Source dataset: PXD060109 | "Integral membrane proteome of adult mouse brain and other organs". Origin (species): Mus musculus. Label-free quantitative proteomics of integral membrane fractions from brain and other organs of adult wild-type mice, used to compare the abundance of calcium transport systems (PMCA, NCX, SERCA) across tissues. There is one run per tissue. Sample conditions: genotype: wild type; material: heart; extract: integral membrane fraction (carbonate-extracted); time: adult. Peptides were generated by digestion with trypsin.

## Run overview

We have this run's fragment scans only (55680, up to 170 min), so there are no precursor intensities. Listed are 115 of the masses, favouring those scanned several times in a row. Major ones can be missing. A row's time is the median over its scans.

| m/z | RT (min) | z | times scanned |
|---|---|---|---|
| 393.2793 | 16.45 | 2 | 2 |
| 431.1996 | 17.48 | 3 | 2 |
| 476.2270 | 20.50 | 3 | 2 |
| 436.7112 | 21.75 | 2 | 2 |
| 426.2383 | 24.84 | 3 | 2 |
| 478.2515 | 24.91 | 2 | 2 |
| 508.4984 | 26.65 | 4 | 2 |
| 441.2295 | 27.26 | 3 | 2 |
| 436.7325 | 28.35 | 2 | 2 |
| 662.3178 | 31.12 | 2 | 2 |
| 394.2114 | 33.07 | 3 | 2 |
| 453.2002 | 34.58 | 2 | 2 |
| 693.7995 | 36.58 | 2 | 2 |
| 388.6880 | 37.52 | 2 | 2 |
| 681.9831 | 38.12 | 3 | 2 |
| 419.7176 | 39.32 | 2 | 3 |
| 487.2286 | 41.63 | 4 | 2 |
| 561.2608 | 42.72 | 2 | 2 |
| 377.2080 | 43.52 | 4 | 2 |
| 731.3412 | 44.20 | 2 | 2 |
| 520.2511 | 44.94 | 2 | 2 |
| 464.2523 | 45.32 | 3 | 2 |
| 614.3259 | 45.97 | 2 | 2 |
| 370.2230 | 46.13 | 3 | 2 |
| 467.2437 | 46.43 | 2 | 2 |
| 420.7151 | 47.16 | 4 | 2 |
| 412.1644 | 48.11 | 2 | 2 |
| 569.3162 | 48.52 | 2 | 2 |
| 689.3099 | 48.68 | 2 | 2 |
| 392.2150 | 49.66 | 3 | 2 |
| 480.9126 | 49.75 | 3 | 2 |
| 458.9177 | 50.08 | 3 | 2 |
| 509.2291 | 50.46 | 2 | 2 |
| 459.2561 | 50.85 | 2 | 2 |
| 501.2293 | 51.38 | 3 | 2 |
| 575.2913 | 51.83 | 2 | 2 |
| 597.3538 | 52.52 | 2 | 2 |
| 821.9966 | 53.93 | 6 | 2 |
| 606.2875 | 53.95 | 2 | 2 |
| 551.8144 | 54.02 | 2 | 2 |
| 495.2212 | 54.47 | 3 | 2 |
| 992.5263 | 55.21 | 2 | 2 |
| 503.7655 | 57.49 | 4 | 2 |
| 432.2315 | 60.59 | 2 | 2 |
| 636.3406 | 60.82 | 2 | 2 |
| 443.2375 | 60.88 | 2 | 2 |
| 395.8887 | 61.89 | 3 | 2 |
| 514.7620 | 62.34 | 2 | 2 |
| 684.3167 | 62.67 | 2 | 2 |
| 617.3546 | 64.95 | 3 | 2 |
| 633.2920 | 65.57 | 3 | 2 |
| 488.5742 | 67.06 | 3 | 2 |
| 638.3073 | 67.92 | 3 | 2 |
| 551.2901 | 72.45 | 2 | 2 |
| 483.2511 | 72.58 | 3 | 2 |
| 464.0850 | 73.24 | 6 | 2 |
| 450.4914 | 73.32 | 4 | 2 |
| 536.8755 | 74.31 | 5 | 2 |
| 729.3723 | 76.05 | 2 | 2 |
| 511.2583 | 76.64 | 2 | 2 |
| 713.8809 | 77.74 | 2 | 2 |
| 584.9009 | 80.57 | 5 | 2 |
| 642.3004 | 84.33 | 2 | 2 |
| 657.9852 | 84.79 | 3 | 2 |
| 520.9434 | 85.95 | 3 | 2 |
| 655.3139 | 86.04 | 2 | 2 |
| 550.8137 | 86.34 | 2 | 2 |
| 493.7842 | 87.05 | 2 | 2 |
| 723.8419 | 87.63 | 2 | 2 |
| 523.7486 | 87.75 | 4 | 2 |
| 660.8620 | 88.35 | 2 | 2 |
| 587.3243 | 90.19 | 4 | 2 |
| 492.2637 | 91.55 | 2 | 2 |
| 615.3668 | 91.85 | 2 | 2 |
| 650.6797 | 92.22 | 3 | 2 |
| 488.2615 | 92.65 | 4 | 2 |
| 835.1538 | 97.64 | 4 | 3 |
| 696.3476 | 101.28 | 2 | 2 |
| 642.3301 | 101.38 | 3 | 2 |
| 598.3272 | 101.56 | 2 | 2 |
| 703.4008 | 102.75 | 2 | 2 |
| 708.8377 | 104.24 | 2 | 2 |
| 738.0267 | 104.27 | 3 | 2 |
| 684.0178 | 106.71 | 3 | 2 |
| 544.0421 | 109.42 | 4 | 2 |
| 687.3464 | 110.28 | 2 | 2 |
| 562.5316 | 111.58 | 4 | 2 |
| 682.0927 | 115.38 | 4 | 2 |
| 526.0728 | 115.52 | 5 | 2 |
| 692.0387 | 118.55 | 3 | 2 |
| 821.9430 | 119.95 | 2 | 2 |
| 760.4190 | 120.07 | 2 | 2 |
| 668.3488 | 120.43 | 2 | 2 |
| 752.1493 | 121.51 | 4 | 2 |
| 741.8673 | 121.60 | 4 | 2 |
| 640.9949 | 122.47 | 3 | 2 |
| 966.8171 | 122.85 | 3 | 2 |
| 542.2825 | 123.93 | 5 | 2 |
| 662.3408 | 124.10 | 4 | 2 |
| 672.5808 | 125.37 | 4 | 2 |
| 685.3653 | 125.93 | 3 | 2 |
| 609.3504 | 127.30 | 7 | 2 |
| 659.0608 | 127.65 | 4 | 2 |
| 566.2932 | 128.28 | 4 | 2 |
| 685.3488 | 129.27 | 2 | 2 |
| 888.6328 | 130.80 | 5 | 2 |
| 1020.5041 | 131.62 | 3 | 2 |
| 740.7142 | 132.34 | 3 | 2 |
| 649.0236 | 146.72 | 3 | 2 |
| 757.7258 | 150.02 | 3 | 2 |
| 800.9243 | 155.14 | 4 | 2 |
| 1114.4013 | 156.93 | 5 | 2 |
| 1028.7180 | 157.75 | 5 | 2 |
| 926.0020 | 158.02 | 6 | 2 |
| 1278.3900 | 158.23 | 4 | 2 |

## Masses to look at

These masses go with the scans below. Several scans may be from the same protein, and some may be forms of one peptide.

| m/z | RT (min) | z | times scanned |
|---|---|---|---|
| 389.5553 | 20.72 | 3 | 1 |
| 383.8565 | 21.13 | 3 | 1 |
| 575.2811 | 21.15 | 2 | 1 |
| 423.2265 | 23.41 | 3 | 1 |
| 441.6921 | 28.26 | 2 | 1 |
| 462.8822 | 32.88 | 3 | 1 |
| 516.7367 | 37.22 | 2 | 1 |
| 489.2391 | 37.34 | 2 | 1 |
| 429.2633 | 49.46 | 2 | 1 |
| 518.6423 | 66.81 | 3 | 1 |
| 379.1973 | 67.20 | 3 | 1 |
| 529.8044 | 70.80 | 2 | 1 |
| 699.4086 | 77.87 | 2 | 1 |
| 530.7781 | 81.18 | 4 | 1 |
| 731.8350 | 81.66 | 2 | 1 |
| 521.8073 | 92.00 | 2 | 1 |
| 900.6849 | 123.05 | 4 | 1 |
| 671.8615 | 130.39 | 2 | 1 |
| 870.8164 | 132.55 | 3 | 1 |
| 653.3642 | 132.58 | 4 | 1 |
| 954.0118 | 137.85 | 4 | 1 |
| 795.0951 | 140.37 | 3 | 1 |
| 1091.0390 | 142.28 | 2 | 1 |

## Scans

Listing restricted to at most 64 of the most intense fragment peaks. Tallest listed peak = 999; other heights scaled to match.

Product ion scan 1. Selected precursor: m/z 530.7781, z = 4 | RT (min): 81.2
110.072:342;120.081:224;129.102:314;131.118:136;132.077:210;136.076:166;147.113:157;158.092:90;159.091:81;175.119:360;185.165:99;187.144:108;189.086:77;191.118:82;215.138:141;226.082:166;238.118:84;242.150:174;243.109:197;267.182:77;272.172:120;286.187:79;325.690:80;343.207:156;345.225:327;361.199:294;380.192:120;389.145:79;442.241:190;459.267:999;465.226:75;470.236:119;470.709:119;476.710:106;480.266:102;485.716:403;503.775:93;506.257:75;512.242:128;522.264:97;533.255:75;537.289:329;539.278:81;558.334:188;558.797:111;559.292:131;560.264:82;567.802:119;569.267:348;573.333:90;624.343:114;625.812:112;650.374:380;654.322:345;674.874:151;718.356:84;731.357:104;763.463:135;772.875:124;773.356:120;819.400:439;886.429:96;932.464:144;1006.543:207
Annotation: y1 +R 175.12, y3 +GL 345.23, y4 +N 459.27, y5 +V 558.33, b3 +LEH 380.19, b7 886.43, b8++ +H 512.24, b9++ +N 569.27, b10++ +I 625.81, b11++ +G 654.32, b13++ +PG 731.36, y1-NH3 158.09, y4-NH3 442.24, b9-H2O++ 560.26, b14-H2O++ 772.88, a2 215.14, immonium H 110.07, immonium Y 136.08
Assignment: LEHTYELHNIGPGTVNGLR
Certainty: secure
Runners-up: n/a
Source protein: Integrin alpha-IIb (Itga2b, Q9QUM0)

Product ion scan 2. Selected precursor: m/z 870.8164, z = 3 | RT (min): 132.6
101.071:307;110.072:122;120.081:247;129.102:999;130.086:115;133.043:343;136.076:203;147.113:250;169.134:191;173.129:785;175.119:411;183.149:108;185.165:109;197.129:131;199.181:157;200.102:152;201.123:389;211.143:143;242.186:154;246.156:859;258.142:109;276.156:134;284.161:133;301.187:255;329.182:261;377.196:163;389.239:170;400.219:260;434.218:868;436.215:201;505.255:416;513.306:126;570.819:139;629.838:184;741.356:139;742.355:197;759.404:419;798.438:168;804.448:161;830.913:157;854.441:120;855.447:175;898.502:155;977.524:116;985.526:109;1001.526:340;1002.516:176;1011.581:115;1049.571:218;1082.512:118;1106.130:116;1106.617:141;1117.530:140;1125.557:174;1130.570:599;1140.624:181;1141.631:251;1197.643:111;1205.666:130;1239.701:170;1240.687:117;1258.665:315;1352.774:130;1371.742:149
Annotation: y1 +K 147.11, y2 +E 276.16, y3 +L 389.24, y7 759.40, y9 +EI 1001.53, y10 +E 1130.57, y11 +K 1258.67, y11++ 629.84, y12 +L 1371.74, y17++ 985.53, y18++ +K 1049.57, y19++ +L 1106.13, y20++ +A 1141.63, y21++ +Q 1205.67, b2 +TV 201.12, b3 +Q 329.18, b4 +A 400.22, b5 +L 513.31, b8 +KQE 898.50, b9 +I 1011.58, b10 +E 1140.62, b10++ 570.82, b11 +V 1239.70, b12 +L 1352.77, y1-H2O 129.10, y1-NH3 130.09, y2-H2O 258.14, y8-NH3 855.45, a2 173.13, a3 301.19, internal-QA 200.10, internal-LK 242.19, immonium Q 101.07
Assignment: TVQALKQEIEVLKEEIGNAQLEK
Certainty: secure
Runners-up: n/a
Source protein: Kinectin (Ktn1, Q61595)

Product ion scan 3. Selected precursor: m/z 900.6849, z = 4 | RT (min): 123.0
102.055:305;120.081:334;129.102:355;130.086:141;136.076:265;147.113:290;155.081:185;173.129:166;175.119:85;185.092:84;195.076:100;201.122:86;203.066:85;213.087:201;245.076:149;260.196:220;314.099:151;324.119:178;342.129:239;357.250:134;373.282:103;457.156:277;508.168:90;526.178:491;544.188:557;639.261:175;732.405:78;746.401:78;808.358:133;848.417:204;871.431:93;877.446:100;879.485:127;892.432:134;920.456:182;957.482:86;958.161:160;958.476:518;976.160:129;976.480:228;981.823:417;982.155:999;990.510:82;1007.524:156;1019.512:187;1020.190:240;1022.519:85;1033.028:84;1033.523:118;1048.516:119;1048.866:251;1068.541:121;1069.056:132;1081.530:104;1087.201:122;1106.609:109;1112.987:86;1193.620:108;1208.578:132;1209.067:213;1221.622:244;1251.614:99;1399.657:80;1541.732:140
Annotation: y1 +K 147.11, y2 +L 260.20, y3 +L 373.28, y7 879.49, y8 +Q 1007.52, y9 +V 1106.61, y10 +D 1221.62, y17++ 1033.03, y18++ +A 1068.54, y20++ +HL 1193.62, y24+++ 958.16, y25+++ +A 981.82, y26+++ +L 1019.51, y27+++ +S 1048.52, b2 +[Gln->pyro-Glu]-QT 213.09, b3 +E 342.13, b4 +D 457.16, b5 +S 544.19, y1-H2O 129.10, y1-NH3 130.09, y8-NH3 990.51, b2-H2O 195.08, b3-H2O 324.12, b5-H2O 526.18, b6-H2O 639.26, a2 185.09, internal-SL-CO 173.13, internal-SL 201.12, internal-DS 203.07, internal-ED 245.08, immonium E 102.06, immonium F 120.08, y25+++ isotope 982.16, y17++ isotope 1033.52
Assignment: [Gln->pyro-Glu]-QTEDSLANEQDHLASKEEELKDVQNMNFLLK
Certainty: secure
Runners-up: n/a
Source protein: Kinectin (Ktn1, Q61595)

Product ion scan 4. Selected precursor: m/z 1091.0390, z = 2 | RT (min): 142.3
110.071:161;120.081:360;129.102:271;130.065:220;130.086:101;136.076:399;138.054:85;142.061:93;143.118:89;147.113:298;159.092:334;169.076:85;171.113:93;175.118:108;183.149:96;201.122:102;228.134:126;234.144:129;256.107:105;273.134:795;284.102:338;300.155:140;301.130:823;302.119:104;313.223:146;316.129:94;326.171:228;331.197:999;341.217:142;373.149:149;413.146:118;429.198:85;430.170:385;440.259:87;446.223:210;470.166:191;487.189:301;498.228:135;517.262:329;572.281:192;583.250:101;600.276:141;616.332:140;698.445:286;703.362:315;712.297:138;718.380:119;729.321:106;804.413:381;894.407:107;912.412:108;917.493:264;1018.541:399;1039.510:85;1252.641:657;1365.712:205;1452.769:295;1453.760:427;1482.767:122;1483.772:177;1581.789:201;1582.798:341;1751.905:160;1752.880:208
Annotation: y1 +K 147.11, y2 +S 234.14, y3 +P 331.20, y4 +D 446.22, y5 +A 517.26, y6 +V 616.33, y7 +S 703.36, y8 +T 804.41, y9 +L 917.49, y10 +T 1018.54, y12 +YA 1252.64, y13 +L 1365.71, y14 +S 1452.77, y15 +E 1581.79, y17 +GL 1751.91, b2 +NW 301.13, b3 +E 430.17, b4 +G 487.19, b5 +L 600.28, b6 +E 729.32, y1-H2O 129.10, y1-NH3 130.09, y4-NH3 429.20, b2-NH3 284.10, b3-NH3 413.15, b4-NH3 470.17, b5-NH3 583.25, b6-NH3 712.30, b8-NH3 912.41, a2 273.13, a5 572.28, internal-GL-CO 143.12, internal-GL 171.11, internal-SL 201.12, internal-EGL 300.16, internal-WE 316.13, internal-WEG 373.15, immonium Y 136.08, immonium W 159.09, y14 isotope 1453.76, y15 isotope 1582.80
Assignment: NWEGLESLYATLTSVADPSK
Certainty: secure
Runners-up: n/a
Source protein: Dehydrogenase/reductase SDR family member 7C (Dhrs7c, Q8CHS7)

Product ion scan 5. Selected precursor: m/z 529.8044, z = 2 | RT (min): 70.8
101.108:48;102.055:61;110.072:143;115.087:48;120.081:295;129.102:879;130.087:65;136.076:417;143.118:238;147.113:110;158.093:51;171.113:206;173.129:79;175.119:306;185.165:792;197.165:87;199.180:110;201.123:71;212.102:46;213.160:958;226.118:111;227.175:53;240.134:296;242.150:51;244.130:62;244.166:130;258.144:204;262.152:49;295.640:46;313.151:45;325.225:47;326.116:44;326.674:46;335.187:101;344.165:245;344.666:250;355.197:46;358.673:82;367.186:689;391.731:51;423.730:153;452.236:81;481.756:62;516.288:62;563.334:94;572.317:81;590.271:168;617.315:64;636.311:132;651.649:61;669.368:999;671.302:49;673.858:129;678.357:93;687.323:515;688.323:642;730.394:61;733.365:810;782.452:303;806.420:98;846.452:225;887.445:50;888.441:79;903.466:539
Annotation: y1 +R 175.12, y2 +S 262.15, y5 +NM[Oxidation]I 636.31, y6 +P 733.37, y6++ 367.19, y7 +L 846.45, y7++ 423.73, b2 +VL 213.16, y1-NH3 158.09, y5-CH4SO 572.32, y6-CH4SO 669.37, y6-CH4SO++ 335.19, y6-NH3++ 358.67, y7-CH4SO 782.45, y7-CH4SO++ 391.73, a2 185.17
Assignment: VLLPNM[Oxidation]ISR
Certainty: secure
Runners-up: n/a
Source protein: Dehydrogenase/reductase SDR family member 7C (Dhrs7c, Q8CHS7)
Further peaks fit a co-eluting peptide: GLSLPPAC[Carbamidomethyl]SR, charge 2, m/z 529.28; its peaks: b2 171.11, b3 258.14, y5 590.27, y6 687.32, y8 887.45

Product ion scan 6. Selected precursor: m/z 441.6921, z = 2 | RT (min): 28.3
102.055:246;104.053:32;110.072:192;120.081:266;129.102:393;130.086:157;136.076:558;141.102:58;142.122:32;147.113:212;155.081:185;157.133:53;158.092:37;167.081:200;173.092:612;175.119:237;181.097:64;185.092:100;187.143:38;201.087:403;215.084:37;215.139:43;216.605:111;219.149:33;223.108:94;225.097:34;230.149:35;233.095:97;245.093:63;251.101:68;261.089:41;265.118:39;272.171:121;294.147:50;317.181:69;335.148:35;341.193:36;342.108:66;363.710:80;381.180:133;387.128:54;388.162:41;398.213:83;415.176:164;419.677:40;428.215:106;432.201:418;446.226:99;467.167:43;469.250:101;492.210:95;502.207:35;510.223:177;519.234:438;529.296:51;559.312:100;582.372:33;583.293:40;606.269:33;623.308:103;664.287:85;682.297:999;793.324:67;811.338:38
Annotation: y1 +R 175.12, y2 +C[Carbamidomethyl] 335.15, y3 +P 432.20, y4 +S 519.23, y5 +Y 682.30, y6 +E 811.34, b2 +AE 201.09, y1-NH3 158.09, y3-NH3 415.18, y4-NH3 502.21, y5-H2O 664.29, y6-H2O 793.32, a2 173.09, internal-SP-H2O 167.08, internal-SP 185.09, internal-YS-CO 223.11, internal-YS 251.10, immonium E 102.06, immonium Y 136.08
Assignment: AEYSPC[Carbamidomethyl]R
Certainty: secure
Runners-up: n/a
Source protein: Integrin alpha-IIb (Itga2b, Q9QUM0)

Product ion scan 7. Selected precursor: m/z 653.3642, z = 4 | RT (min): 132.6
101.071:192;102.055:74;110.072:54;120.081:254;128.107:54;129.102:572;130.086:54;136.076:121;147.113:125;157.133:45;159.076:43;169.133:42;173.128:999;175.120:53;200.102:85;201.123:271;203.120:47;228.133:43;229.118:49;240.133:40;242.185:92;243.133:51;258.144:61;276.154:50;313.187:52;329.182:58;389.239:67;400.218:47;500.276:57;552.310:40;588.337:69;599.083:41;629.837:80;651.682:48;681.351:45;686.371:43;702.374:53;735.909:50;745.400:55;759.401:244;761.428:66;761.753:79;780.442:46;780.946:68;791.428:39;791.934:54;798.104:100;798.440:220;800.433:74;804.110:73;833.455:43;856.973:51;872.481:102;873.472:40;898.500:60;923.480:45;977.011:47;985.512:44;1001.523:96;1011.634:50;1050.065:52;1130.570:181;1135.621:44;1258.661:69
The same neutral mass as scan 2, in a different charge state and at about the same time. The peaks in common include that scan's y2, y3, y7, y9, y10, y11, y11++ and y17++.
Annotation: y1 +K 147.11, y2 +E 276.15, y3 +L 389.24, y5 +AQ 588.34, y6 +N 702.37, y7 +G 759.40, y8 +I 872.48, y9 +E 1001.52, y10 +E 1130.57, y11 +K 1258.66, y11++ 629.84, y12++ +L 686.37, y13++ +V 735.91, y14++ +E 800.43, y15++ +I 856.97, y17++ +QE 985.51, y20+++ +ALK 761.43, y21+++ +Q 804.11, b2 +TV 201.12, b3 +Q 329.18, b4 +A 400.22, b8 898.50, y1-H2O 129.10, y1-NH3 130.09, y2-H2O 258.14, y4-NH3 500.28, y14-H2O++ 791.43, y17-NH3++ 977.01, a2 173.13, internal-QA 200.10, internal-VQ 228.13, internal-EV 229.12, internal-LK 242.19, internal-EI 243.13, internal-QAL 313.19, immonium Q 101.07, immonium E 102.06, y14-H2O++ isotope 791.93
Assignment: TVQALKQEIEVLKEEIGNAQLEK
Certainty: secure
Runners-up: n/a
Source protein: Kinectin (Ktn1, Q61595)

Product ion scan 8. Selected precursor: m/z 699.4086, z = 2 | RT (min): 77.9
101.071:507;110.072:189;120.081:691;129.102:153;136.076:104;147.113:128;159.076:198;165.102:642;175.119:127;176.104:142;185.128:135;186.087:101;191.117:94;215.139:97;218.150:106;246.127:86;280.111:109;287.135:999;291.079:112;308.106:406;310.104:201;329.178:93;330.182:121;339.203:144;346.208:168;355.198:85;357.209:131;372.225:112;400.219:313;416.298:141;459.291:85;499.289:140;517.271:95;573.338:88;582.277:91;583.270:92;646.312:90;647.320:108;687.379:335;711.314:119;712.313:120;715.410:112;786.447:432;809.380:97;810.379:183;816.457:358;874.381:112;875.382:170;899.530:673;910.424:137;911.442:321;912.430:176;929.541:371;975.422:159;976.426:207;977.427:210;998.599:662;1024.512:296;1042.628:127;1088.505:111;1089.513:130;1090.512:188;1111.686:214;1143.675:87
Annotation: y1 +K 147.11, y2 +A 218.15, y3 +Q 346.21, y4 +I 459.29, y5 +N 573.34, y6 +N 687.38, y7 +V 786.45, y8 +L 899.53, y9 +V 998.60, y10 +I 1111.69, b2 +TG 159.08, b3 +Q 287.14, b4 +I 400.22, b5 +V 499.29, y1-H2O 129.10, y3-NH3 329.18, a4 372.23, immonium Q 101.07
Assignment: TGQIVLVNNIQAK
Certainty: secure
Runners-up: n/a
Source protein: Dehydrogenase/reductase SDR family member 7C (Dhrs7c, Q8CHS7)
Further peaks fit a co-eluting peptide: IAATILTSPDLRK, charge 2, m/z 699.92; its peaks: b2 185.13, y3 416.30, y6 715.41, y7 816.46, y8 929.54, y9 1042.63, y10 1143.68

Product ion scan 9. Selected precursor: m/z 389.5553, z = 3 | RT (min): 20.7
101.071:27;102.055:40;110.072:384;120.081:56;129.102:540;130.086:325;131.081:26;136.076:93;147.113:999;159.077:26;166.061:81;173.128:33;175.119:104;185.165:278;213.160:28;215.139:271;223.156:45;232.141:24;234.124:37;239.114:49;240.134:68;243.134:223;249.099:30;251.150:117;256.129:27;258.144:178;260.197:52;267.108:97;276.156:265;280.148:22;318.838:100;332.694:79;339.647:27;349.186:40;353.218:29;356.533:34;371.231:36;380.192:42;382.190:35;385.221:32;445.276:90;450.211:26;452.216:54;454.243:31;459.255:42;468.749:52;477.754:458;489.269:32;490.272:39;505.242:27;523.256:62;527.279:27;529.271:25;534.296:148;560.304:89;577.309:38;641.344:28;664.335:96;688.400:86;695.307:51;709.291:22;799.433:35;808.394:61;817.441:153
Annotation: y1 +K 147.11, y2 +I 260.20, y4 +GQ 445.28, y5 +D 560.30, y6 +K 688.40, y7 +E 817.44, y8++ +H 477.75, y8+++ 318.84, y9++ +I 534.30, y9+++ 356.53, b2 +VI 213.16, b4++ +HE 240.13, y1-H2O 129.10, y1-NH3 130.09, y3-NH3 371.23, y7-H2O 799.43, y8-H2O++ 468.75, a2 185.17, internal-IH-CO 223.16, internal-HE-CO 239.11, internal-HE-H2O 249.10, internal-IH 251.15, internal-EK 258.14, internal-HE 267.11, internal-IHE 380.19, immonium Q 101.07, immonium E 102.06, immonium H 110.07
Assignment: VIHEKDGQIK
Certainty: secure
Runners-up: n/a
Source protein: Kinectin (Ktn1, Q61595)

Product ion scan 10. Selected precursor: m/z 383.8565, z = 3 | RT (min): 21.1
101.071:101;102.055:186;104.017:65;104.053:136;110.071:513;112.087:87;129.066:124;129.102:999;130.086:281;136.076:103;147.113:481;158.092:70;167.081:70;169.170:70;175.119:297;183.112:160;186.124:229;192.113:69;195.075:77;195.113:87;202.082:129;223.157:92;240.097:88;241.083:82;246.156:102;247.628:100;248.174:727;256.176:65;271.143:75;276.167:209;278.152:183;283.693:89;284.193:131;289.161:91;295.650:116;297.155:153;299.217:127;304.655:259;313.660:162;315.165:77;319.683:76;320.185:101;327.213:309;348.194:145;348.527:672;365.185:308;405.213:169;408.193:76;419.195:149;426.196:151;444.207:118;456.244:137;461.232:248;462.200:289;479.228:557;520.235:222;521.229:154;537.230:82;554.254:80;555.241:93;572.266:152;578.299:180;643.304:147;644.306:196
Annotation: y1 +K 147.11, y2 +M 278.15, y3 +S 365.19, y4 +N 479.23, y5 +V 578.30, b2 +GK 186.12, b3 +E 315.17, b4 +E 444.21, b5 +Q 572.27, y1-H2O 129.10, y1-NH3 130.09, y4-NH3 462.20, b3-H2O 297.16, b4-H2O 426.20, b5-H2O 554.25, b5-NH3 555.24, immonium Q 101.07, immonium E 102.06, immonium M 104.05
Assignment: GKEEQVNSMK
Certainty: secure
Runners-up: n/a
Source protein: Kinectin (Ktn1, Q61595)

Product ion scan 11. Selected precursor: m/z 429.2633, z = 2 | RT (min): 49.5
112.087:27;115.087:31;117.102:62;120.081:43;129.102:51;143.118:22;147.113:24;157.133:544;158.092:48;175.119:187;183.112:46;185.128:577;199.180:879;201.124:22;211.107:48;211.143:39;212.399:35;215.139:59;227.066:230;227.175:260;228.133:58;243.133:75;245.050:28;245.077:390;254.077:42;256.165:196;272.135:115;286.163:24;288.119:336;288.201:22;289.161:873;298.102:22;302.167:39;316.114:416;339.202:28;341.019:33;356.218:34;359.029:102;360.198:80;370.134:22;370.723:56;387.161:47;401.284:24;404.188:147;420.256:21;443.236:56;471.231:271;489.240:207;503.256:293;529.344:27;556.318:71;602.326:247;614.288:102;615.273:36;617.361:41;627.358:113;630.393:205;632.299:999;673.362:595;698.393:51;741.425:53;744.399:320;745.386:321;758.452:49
Annotation: y1 +R 175.12, y2 +L 288.20, y3 +L 401.28, y4 +Q 529.34, y5 +T 630.39, y6 +Q 758.45, b2 +VQ 228.13, y1-NH3 158.09, y6-NH3 741.43, y6-H2O++ 370.72, b2-NH3 211.11, prec-H2O++ 420.26, immonium R-NH3 112.09
Assignment: VQTQLLR
Certainty: probable
Runners-up: n/a
Source protein: Integrin alpha-IIb (Itga2b, Q9QUM0)

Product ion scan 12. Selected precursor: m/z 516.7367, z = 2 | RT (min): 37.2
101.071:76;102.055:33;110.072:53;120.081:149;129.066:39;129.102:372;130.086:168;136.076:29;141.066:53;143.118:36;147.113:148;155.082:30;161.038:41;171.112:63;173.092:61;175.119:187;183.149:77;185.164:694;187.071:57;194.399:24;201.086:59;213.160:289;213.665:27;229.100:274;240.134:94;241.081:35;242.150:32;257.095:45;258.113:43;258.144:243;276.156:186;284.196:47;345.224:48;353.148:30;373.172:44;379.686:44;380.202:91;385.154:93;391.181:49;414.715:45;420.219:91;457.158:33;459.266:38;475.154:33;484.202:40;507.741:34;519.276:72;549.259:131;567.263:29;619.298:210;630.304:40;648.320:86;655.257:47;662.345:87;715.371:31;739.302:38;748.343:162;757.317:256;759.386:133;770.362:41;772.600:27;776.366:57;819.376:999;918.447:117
Annotation: y1 +K 147.11, y2 +E 276.16, y3 +D 391.18, y4 +K 519.28, y5 +E 648.32, b2 +C[Pyro-carbamidomethyl]I 257.10, b3 +Q 385.15, b6 +EKD 757.32, y1-H2O 129.10, y1-NH3 130.09, y2-H2O 258.14, y3-H2O 373.17, y5-H2O 630.30, y6-H2O++ 379.69, b6-H2O 739.30, a2 229.10, immonium Q 101.07, immonium E 102.06
Assignment: C[Pyro-carbamidomethyl]IQEKDEK
Certainty: favoured
Runners-up: n/a
Source protein: Kinectin (Ktn1, Q61595), if the peptide is right

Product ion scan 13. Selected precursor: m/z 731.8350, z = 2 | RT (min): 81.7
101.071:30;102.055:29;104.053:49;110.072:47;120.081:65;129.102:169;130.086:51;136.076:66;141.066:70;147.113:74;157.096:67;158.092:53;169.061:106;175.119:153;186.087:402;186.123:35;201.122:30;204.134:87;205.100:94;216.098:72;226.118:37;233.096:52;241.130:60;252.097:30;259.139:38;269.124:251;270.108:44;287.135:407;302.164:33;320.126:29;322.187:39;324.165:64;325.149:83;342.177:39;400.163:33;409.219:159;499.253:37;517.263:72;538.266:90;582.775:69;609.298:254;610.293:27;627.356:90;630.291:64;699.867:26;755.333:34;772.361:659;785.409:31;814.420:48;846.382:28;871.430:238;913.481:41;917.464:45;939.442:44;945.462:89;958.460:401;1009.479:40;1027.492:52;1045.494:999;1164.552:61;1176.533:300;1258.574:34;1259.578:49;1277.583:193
Annotation: y1 +R 175.12, y2 +F 322.19, y3 +S 409.22, y4 +E 538.27, y5 +A 609.30, y6 +Y 772.36, y7 +V 871.43, y8 +S 958.46, y9 +S 1045.49, y10 +M 1176.53, y11 +T 1277.58, b2 +AN 186.09, b3 +T 287.14, y6-NH3 755.33, y9-H2O 1027.49, y11-H2O 1259.58, y11-H2O++ 630.29, b2-NH3 169.06, b3-H2O 269.12, b3-NH3 270.11, b4-H2O 400.16, a2 158.09, a3 259.14, internal-TM-CO 205.10, internal-NT 216.10, internal-TM 233.10, internal-TMS 320.13, immonium E 102.06, immonium M 104.05, immonium F 120.08, immonium Y 136.08
Assignment: ANTMSSVYAESFR
Certainty: secure
Runners-up: n/a
Source protein: Integrin alpha-IIb (Itga2b, Q9QUM0)

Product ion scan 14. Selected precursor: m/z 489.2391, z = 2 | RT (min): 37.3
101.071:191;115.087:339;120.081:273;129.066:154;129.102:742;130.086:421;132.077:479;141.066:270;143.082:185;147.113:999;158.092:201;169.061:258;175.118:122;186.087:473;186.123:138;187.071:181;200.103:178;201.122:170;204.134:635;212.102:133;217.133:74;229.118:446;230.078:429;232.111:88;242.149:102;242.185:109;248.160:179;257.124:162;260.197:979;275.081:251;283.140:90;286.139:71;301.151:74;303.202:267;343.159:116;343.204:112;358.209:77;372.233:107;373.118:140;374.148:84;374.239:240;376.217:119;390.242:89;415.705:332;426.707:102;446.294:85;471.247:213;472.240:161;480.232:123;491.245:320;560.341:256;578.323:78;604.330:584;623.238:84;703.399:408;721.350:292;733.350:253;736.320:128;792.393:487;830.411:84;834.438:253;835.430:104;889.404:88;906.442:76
Annotation: y1 +K 147.11, y2 +T 248.16, y3 +Q 376.22, y4 +D 491.25, y5 +L 604.33, y6 +V 703.40, b2 +NC[Carbamidomethyl] 275.08, b3 +V 374.15, y1-H2O 129.10, y1-NH3 130.09, y3-H2O 358.21, prec-H2O++ 480.23, immonium Q 101.07
Assignment: NC[Carbamidomethyl]VLDQTK
Certainty: secure
Runners-up: n/a
Source protein: Integrin alpha-IIb (Itga2b, Q9QUM0)

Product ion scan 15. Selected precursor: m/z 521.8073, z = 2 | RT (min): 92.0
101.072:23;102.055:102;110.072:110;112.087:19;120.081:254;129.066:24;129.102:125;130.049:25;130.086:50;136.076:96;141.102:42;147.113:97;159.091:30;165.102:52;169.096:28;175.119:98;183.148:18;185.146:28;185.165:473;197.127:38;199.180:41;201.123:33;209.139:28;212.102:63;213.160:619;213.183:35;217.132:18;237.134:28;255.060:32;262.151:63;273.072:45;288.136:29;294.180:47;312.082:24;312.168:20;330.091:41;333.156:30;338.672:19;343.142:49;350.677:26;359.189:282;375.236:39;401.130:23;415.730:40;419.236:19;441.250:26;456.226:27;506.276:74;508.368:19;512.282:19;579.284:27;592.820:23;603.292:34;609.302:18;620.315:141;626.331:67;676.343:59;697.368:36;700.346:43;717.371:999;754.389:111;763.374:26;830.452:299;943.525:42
Relative to scan 5, this peptide measures about 15.99 Da lighter. The peaks in common include scan 5's b2, y1 and y2. Shifted by that mass, divided by the ion's charge: scan 5's y5 to 620.32, y6 to 717.37, y6++ to 359.19, y7 to 830.45, y7++ to 415.73.
Annotation: y1 +R 175.12, y2 +S 262.15, y3 +I 375.24, y4 +M 506.28, y5 +N 620.32, y6 +P 717.37, y6++ 359.19, y7 +L 830.45, y7++ 415.73, b2 +VL 213.16, y5-NH3 603.29, y6-NH3 700.35, y6-NH3++ 350.68, a2 185.17, internal-IS 201.12, internal-PN 212.10, internal-PNM 343.14, internal-LPNM 456.23, immonium R-NH3 112.09
Assignment: VLLPNMISR
Certainty: secure
Runners-up: n/a
Source protein: Dehydrogenase/reductase SDR family member 7C (Dhrs7c, Q8CHS7)

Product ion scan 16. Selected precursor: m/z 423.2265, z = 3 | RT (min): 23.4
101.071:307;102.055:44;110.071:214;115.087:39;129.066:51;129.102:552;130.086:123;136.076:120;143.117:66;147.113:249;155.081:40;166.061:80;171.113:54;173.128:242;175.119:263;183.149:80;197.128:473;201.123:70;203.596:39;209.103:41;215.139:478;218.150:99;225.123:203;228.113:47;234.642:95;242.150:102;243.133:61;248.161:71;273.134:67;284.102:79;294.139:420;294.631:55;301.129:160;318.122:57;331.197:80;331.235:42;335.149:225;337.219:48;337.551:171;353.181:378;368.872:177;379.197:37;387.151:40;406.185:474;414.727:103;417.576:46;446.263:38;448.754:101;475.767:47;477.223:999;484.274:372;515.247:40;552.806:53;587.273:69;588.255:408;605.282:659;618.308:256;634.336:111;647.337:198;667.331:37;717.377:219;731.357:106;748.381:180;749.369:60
Annotation: y1 +R 175.12, y3++ +HR 234.64, y7++ 448.75, y8++ +A 484.27, y9++ +H 552.81, y9+++ 368.87, b2 +YH 301.13, y5-NH3 667.33, a2 273.13, prec++ 634.34, immonium E 102.06, immonium H 110.07, immonium Y 136.08
Assignment: YHAVISEHRR
Certainty: probable
Runners-up: n/a
Source protein: Coiled-coil domain-containing protein 127 (Ccdc127, Q3TC33)

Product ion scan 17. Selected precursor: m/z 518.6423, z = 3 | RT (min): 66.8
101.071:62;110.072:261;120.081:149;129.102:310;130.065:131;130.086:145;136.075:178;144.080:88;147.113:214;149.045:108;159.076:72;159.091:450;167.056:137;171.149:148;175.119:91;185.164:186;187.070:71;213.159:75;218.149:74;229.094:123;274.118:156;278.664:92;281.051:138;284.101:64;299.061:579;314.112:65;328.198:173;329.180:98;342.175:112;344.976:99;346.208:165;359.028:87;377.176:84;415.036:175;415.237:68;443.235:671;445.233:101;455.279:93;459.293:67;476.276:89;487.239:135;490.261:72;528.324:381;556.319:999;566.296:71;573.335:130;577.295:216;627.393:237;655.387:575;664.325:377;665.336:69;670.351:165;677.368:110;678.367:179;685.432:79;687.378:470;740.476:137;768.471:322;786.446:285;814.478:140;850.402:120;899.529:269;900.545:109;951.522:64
Compared with scan 8, this peptide measures about 156.10 Da heavier. The peaks in common include that scan's y1, y2, y3, y4, y5, y6, y7 and y8. Shifted by that mass: scan 8's b3 to 443.24 (b4 here), b4 to 556.32 (b5 here), b5 to 655.39 (b6 here).
Annotation: y1 +K 147.11, y2 +A 218.15, y3 +Q 346.21, y4 +I 459.29, y5 +N 573.34, y6 +N 687.38, y7 +V 786.45, y8 +L 899.53, b4 443.24, b5 +I 556.32, b5++ 278.66, b6 +V 655.39, b6++ 328.20, b7 +L 768.47, y1-H2O 129.10, y1-NH3 130.09, y3-NH3 329.18, y6-NH3 670.35, a4 415.24, a5 528.32, a6 627.39, a7 740.48, internal-TG 159.08, internal-IV-CO 185.16, internal-IV 213.16, internal-NN 229.09, internal-NNI 342.18, immonium Q 101.07
Assignment: RTGQIVLVNNIQAK
Certainty: secure
Runners-up: n/a
Source protein: Dehydrogenase/reductase SDR family member 7C (Dhrs7c, Q8CHS7)

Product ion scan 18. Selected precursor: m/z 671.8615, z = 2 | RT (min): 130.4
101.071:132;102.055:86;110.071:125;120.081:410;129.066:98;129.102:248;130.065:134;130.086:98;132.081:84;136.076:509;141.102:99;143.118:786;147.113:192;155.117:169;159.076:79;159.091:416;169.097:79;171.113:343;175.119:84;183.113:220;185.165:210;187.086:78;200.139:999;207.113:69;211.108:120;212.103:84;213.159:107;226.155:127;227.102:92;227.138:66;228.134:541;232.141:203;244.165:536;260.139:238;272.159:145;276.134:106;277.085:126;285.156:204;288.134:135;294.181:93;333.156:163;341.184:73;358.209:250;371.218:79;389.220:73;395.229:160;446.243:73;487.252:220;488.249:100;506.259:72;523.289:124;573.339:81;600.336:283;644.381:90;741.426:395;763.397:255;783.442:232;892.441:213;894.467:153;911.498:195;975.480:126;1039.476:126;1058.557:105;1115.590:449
Annotation: y1 +K 147.11, y2 +F 294.18, y3 +T 395.23, y4 +Q 523.29, y6 +IF 783.44, y7 +Q 911.50, y9 +GF 1115.59, b2 +NL 228.13, b3 +G 285.16, y1-H2O 129.10, y1-NH3 130.09, y4-NH3 506.26, y7-NH3 894.47, b2-NH3 211.11, a2 200.14, internal-GFQ 333.16, internal-FQI 389.22, internal-LGFQ 446.24, immonium Q 101.07, immonium F 120.08
Assignment: NLGFQIFQTFK
Certainty: secure
Runners-up: n/a
Source protein: Integrin alpha-IIb (Itga2b, Q9QUM0)
Further peaks fit a co-eluting peptide: GITWGEDTLM[Oxidation]EYLENPK, charge 3, m/z 671.32; its peaks: b2 171.11, y2 244.17, b3 272.16, y3 358.21, y4 487.25, y5 600.34, y6 763.40, y7 892.44, y8 1039.48

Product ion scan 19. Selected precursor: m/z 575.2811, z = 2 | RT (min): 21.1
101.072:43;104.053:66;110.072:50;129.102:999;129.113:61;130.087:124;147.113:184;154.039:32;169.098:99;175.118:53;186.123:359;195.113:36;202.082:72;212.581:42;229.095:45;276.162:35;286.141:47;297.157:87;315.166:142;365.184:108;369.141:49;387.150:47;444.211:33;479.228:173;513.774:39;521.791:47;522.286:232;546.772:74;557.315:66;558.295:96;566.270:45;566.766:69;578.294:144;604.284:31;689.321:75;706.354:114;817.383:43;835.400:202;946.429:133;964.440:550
The same neutral mass as scan 10, in a different charge state and at about the same time. Recurring here: that scan's b2, b3, b4, y1, y3, y4 and y5.
Annotation: y1 +K 147.11, y3 +SM 365.18, y4 +N 479.23, y5 +V 578.29, y6 +Q 706.35, y7 +E 835.40, y8 +E 964.44, y9++ +K 546.77, b2 +GK 186.12, b3 +E 315.17, b4 +E 444.21, y1-H2O 129.10, y1-NH3 130.09, y7-H2O 817.38, y8-H2O 946.43, b2-NH3 169.10, b3-H2O 297.16, prec-H2O++ 566.27, prec-NH3++ 566.77, internal-NS 202.08, internal-EEQ-H2O 369.14, internal-EEQ 387.15, immonium Q 101.07, immonium M 104.05
Assignment: GKEEQVNSMK
Certainty: secure
Runners-up: n/a
Source protein: Kinectin (Ktn1, Q61595)

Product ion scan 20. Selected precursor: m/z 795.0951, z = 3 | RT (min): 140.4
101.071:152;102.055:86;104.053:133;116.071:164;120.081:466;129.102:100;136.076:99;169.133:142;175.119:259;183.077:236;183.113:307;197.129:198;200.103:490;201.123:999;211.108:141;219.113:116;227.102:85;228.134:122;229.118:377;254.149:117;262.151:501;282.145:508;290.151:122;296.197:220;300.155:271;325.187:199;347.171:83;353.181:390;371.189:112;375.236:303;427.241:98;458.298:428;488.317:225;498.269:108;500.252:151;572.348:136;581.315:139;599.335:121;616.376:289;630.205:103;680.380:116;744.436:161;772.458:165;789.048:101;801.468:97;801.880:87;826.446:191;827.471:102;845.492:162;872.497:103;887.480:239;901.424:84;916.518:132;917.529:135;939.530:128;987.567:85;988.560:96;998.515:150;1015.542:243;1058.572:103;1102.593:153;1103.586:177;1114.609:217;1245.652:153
Annotation: y4 458.30, y7 +SLN 772.46, y8 +D 887.48, y9 +Q 1015.54, y10 +V 1114.61, y11 +M 1245.65, b2 +AQ 200.10, y1-H2O 129.10, y9-NH3 998.52, b2-NH3 183.08, internal-PVV 296.20, internal-QPV 325.19, internal-PVVM 427.24, immonium Q 101.07, immonium M 104.05
Assignment: AQPVVMATVQLMVQDSLNPTLK
Certainty: probable
Runners-up: n/a
Source protein: Integrin alpha-IIb (Itga2b, Q9QUM0)

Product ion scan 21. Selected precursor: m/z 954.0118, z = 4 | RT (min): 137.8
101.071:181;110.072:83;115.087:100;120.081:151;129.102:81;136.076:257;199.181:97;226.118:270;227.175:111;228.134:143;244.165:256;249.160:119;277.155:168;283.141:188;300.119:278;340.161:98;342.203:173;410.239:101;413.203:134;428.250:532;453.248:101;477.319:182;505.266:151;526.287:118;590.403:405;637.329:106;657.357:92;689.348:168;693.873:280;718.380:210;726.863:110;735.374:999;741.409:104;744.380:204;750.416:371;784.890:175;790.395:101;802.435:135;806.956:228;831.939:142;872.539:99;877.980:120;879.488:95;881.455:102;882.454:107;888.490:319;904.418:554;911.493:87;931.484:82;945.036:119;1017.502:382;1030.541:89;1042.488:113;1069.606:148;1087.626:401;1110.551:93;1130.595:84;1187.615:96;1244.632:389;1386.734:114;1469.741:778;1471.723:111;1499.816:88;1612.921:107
Annotation: y2 +PK 244.17, y4 +PS 428.25, y6 +TQ 657.36, y8 +C[Carbamidomethyl]S 904.42, y9 +L 1017.50, y10 +L 1130.60, y11 +G 1187.62, y12 +G 1244.63, y14 +PQ 1469.74, y14++ 735.37, b2 +LL 227.18, b4 +IH 477.32, b5 +I 590.40, b8 +PGQ 872.54, b10 +SQ 1087.63, b13 +PSD 1386.73, b13++ 693.87, b14 +L 1499.82, b14++ 750.42, b15 +L 1612.92, b15++ 806.96, b16++ +Y 888.49, b17++ +I 945.04, y1-H2O 129.10, y4-H2O 410.24, y14-NH3++ 726.86, y15-H2O++ 790.40, b10-H2O 1069.61, b14-H2O++ 741.41, b16-H2O++ 879.49, a2 199.18, internal-QP 226.12, internal-VQ 228.13, internal-LY-CO 249.16, internal-LY 277.16, internal-PGQ 283.14, internal-PSD 300.12, internal-PQGG 340.16, internal-DLL 342.20, internal-PSDL 413.20, internal-VQPQ 453.25, internal-DLLY 505.27, internal-PSDLL 526.29, internal-PSDLLY 689.35, immonium Q 101.07, immonium H 110.07, immonium Y 136.08
Assignment: LLIHIPGQSQPSDLLYILDVQPQGGLLC[Carbamidomethyl]STQPSPK
Certainty: secure
Runners-up: n/a
Source protein: Integrin alpha-IIb (Itga2b, Q9QUM0)

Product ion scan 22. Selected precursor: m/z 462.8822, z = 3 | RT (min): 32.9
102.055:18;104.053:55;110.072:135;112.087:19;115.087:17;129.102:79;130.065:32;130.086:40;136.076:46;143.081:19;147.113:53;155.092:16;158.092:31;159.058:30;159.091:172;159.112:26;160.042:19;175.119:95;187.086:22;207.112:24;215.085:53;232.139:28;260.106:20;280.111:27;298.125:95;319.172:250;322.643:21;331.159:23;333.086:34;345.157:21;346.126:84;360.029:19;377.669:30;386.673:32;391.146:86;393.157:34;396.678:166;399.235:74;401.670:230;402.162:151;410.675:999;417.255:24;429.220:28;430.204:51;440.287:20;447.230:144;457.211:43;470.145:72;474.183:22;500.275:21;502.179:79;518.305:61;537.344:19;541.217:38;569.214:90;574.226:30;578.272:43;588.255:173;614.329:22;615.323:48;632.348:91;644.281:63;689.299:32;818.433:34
Annotation: y1 +R 175.12, y3 +NK 417.26, y4 +T 518.31, y5 +N 632.35, y6 +W 818.43, b4 470.15, b5 +V 569.21, y1-NH3 158.09, y5-NH3 615.32, a5 541.22, prec-NH3+++ 457.21, immonium H 110.07, immonium R-NH3 112.09, immonium W 159.09
Assignment: HC[Carbamidomethyl]GDVWNTNKR
Certainty: secure
Runners-up: n/a
Source protein: Coiled-coil domain-containing protein 127 (Ccdc127, Q3TC33)

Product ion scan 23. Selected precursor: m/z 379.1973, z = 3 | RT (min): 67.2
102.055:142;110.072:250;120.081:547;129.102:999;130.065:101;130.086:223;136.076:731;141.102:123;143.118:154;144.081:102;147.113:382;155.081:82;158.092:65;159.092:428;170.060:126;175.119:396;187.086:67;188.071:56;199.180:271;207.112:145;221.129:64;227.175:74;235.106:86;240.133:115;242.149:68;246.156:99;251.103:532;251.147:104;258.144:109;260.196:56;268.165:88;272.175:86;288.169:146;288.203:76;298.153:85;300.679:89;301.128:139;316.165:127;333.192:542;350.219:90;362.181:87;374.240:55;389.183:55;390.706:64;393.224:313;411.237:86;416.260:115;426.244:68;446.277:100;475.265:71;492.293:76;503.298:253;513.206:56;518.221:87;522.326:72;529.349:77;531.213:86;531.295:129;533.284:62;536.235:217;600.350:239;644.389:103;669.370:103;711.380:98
Annotation: y1 +K 147.11, y2 +W 333.19, y3 +I 446.28, y4 +G 503.30, y5 +P 600.35, y5++ 300.68, b4 536.24, y1-H2O 129.10, y1-NH3 130.09, y2-NH3 316.17, y6-H2O 711.38, b3-H2O 389.18, b4-H2O 518.22, a2 251.10, internal-PGI 268.17, immonium E 102.06, immonium Y 136.08, immonium W 159.09
Assignment: DYKEPGIWK
Certainty: secure
Runners-up: n/a
Source protein: Flavin-containing monooxygenase 3 (Fmo3, P97501)

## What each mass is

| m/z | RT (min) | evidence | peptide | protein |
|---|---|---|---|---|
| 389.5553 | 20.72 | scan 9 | VIHEKDGQIK | Ktn1 |
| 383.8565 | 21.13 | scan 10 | GKEEQVNSMK | Ktn1 |
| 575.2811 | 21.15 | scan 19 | GKEEQVNSMK | Ktn1 |
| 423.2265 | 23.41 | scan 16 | YHAVISEHRR | Ccdc127 |
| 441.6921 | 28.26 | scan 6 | AEYSPC[Carbamidomethyl]R | Itga2b |
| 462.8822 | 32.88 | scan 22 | HC[Carbamidomethyl]GDVWNTNKR | Ccdc127 |
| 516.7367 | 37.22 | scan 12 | C[Pyro-carbamidomethyl]IQEKDEK (uncertain) | Ktn1, if the peptide is right |
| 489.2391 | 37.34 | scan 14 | NC[Carbamidomethyl]VLDQTK | Itga2b |
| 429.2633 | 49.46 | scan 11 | VQTQLLR | Itga2b |
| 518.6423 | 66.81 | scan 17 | RTGQIVLVNNIQAK | Dhrs7c |
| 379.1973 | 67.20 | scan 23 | DYKEPGIWK | Fmo3 |
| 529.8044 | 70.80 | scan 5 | VLLPNM[Oxidation]ISR | Dhrs7c |
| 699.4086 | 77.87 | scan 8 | TGQIVLVNNIQAK | Dhrs7c |
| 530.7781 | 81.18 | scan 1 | LEHTYELHNIGPGTVNGLR | Itga2b |
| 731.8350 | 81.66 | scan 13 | ANTMSSVYAESFR | Itga2b |
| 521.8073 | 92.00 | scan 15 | VLLPNMISR | Dhrs7c |
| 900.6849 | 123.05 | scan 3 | [Gln->pyro-Glu]-QTEDSLANEQDHLASKEEELKDVQNMNFLLK | Ktn1 |
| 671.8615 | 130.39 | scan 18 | NLGFQIFQTFK | Itga2b |
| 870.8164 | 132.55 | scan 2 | TVQALKQEIEVLKEEIGNAQLEK | Ktn1 |
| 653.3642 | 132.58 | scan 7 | TVQALKQEIEVLKEEIGNAQLEK | Ktn1 |
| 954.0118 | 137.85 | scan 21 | LLIHIPGQSQPSDLLYILDVQPQGGLLC[Carbamidomethyl]STQPSPK | Itga2b |
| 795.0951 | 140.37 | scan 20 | AQPVVMATVQLMVQDSLNPTLK | Itga2b |
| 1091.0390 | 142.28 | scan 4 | NWEGLESLYATLTSVADPSK | Dhrs7c |

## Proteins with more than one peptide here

- Scans 1, 6, 11, 13, 14, 18, 20 and 21: 8 peptides of Integrin alpha-IIb (Itga2b, Q9QUM0). These scans cover residues 109-119, 172-191, 480-509, 810-863 and 977-983 of its 1033 residues.
- Scans 2, 3, 7, 9, 10 and 19: 4 peptides of Kinectin (Ktn1, Q61595). These scans cover residues 621-651, 805-814, 833-855 and 874-883 of its 1327 residues. Scan 12 may belong here too.
- Scans 4, 5, 8, 15 and 17: 4 peptides of Dehydrogenase/reductase SDR family member 7C (Dhrs7c, Q8CHS7). These scans cover residues 70-89 and 160-182 of its 311 residues.
- Scans 16 and 22: 2 peptides of Coiled-coil domain-containing protein 127 (Ccdc127, Q3TC33). These scans cover residues 74-83 and 218-228 of its 260 residues.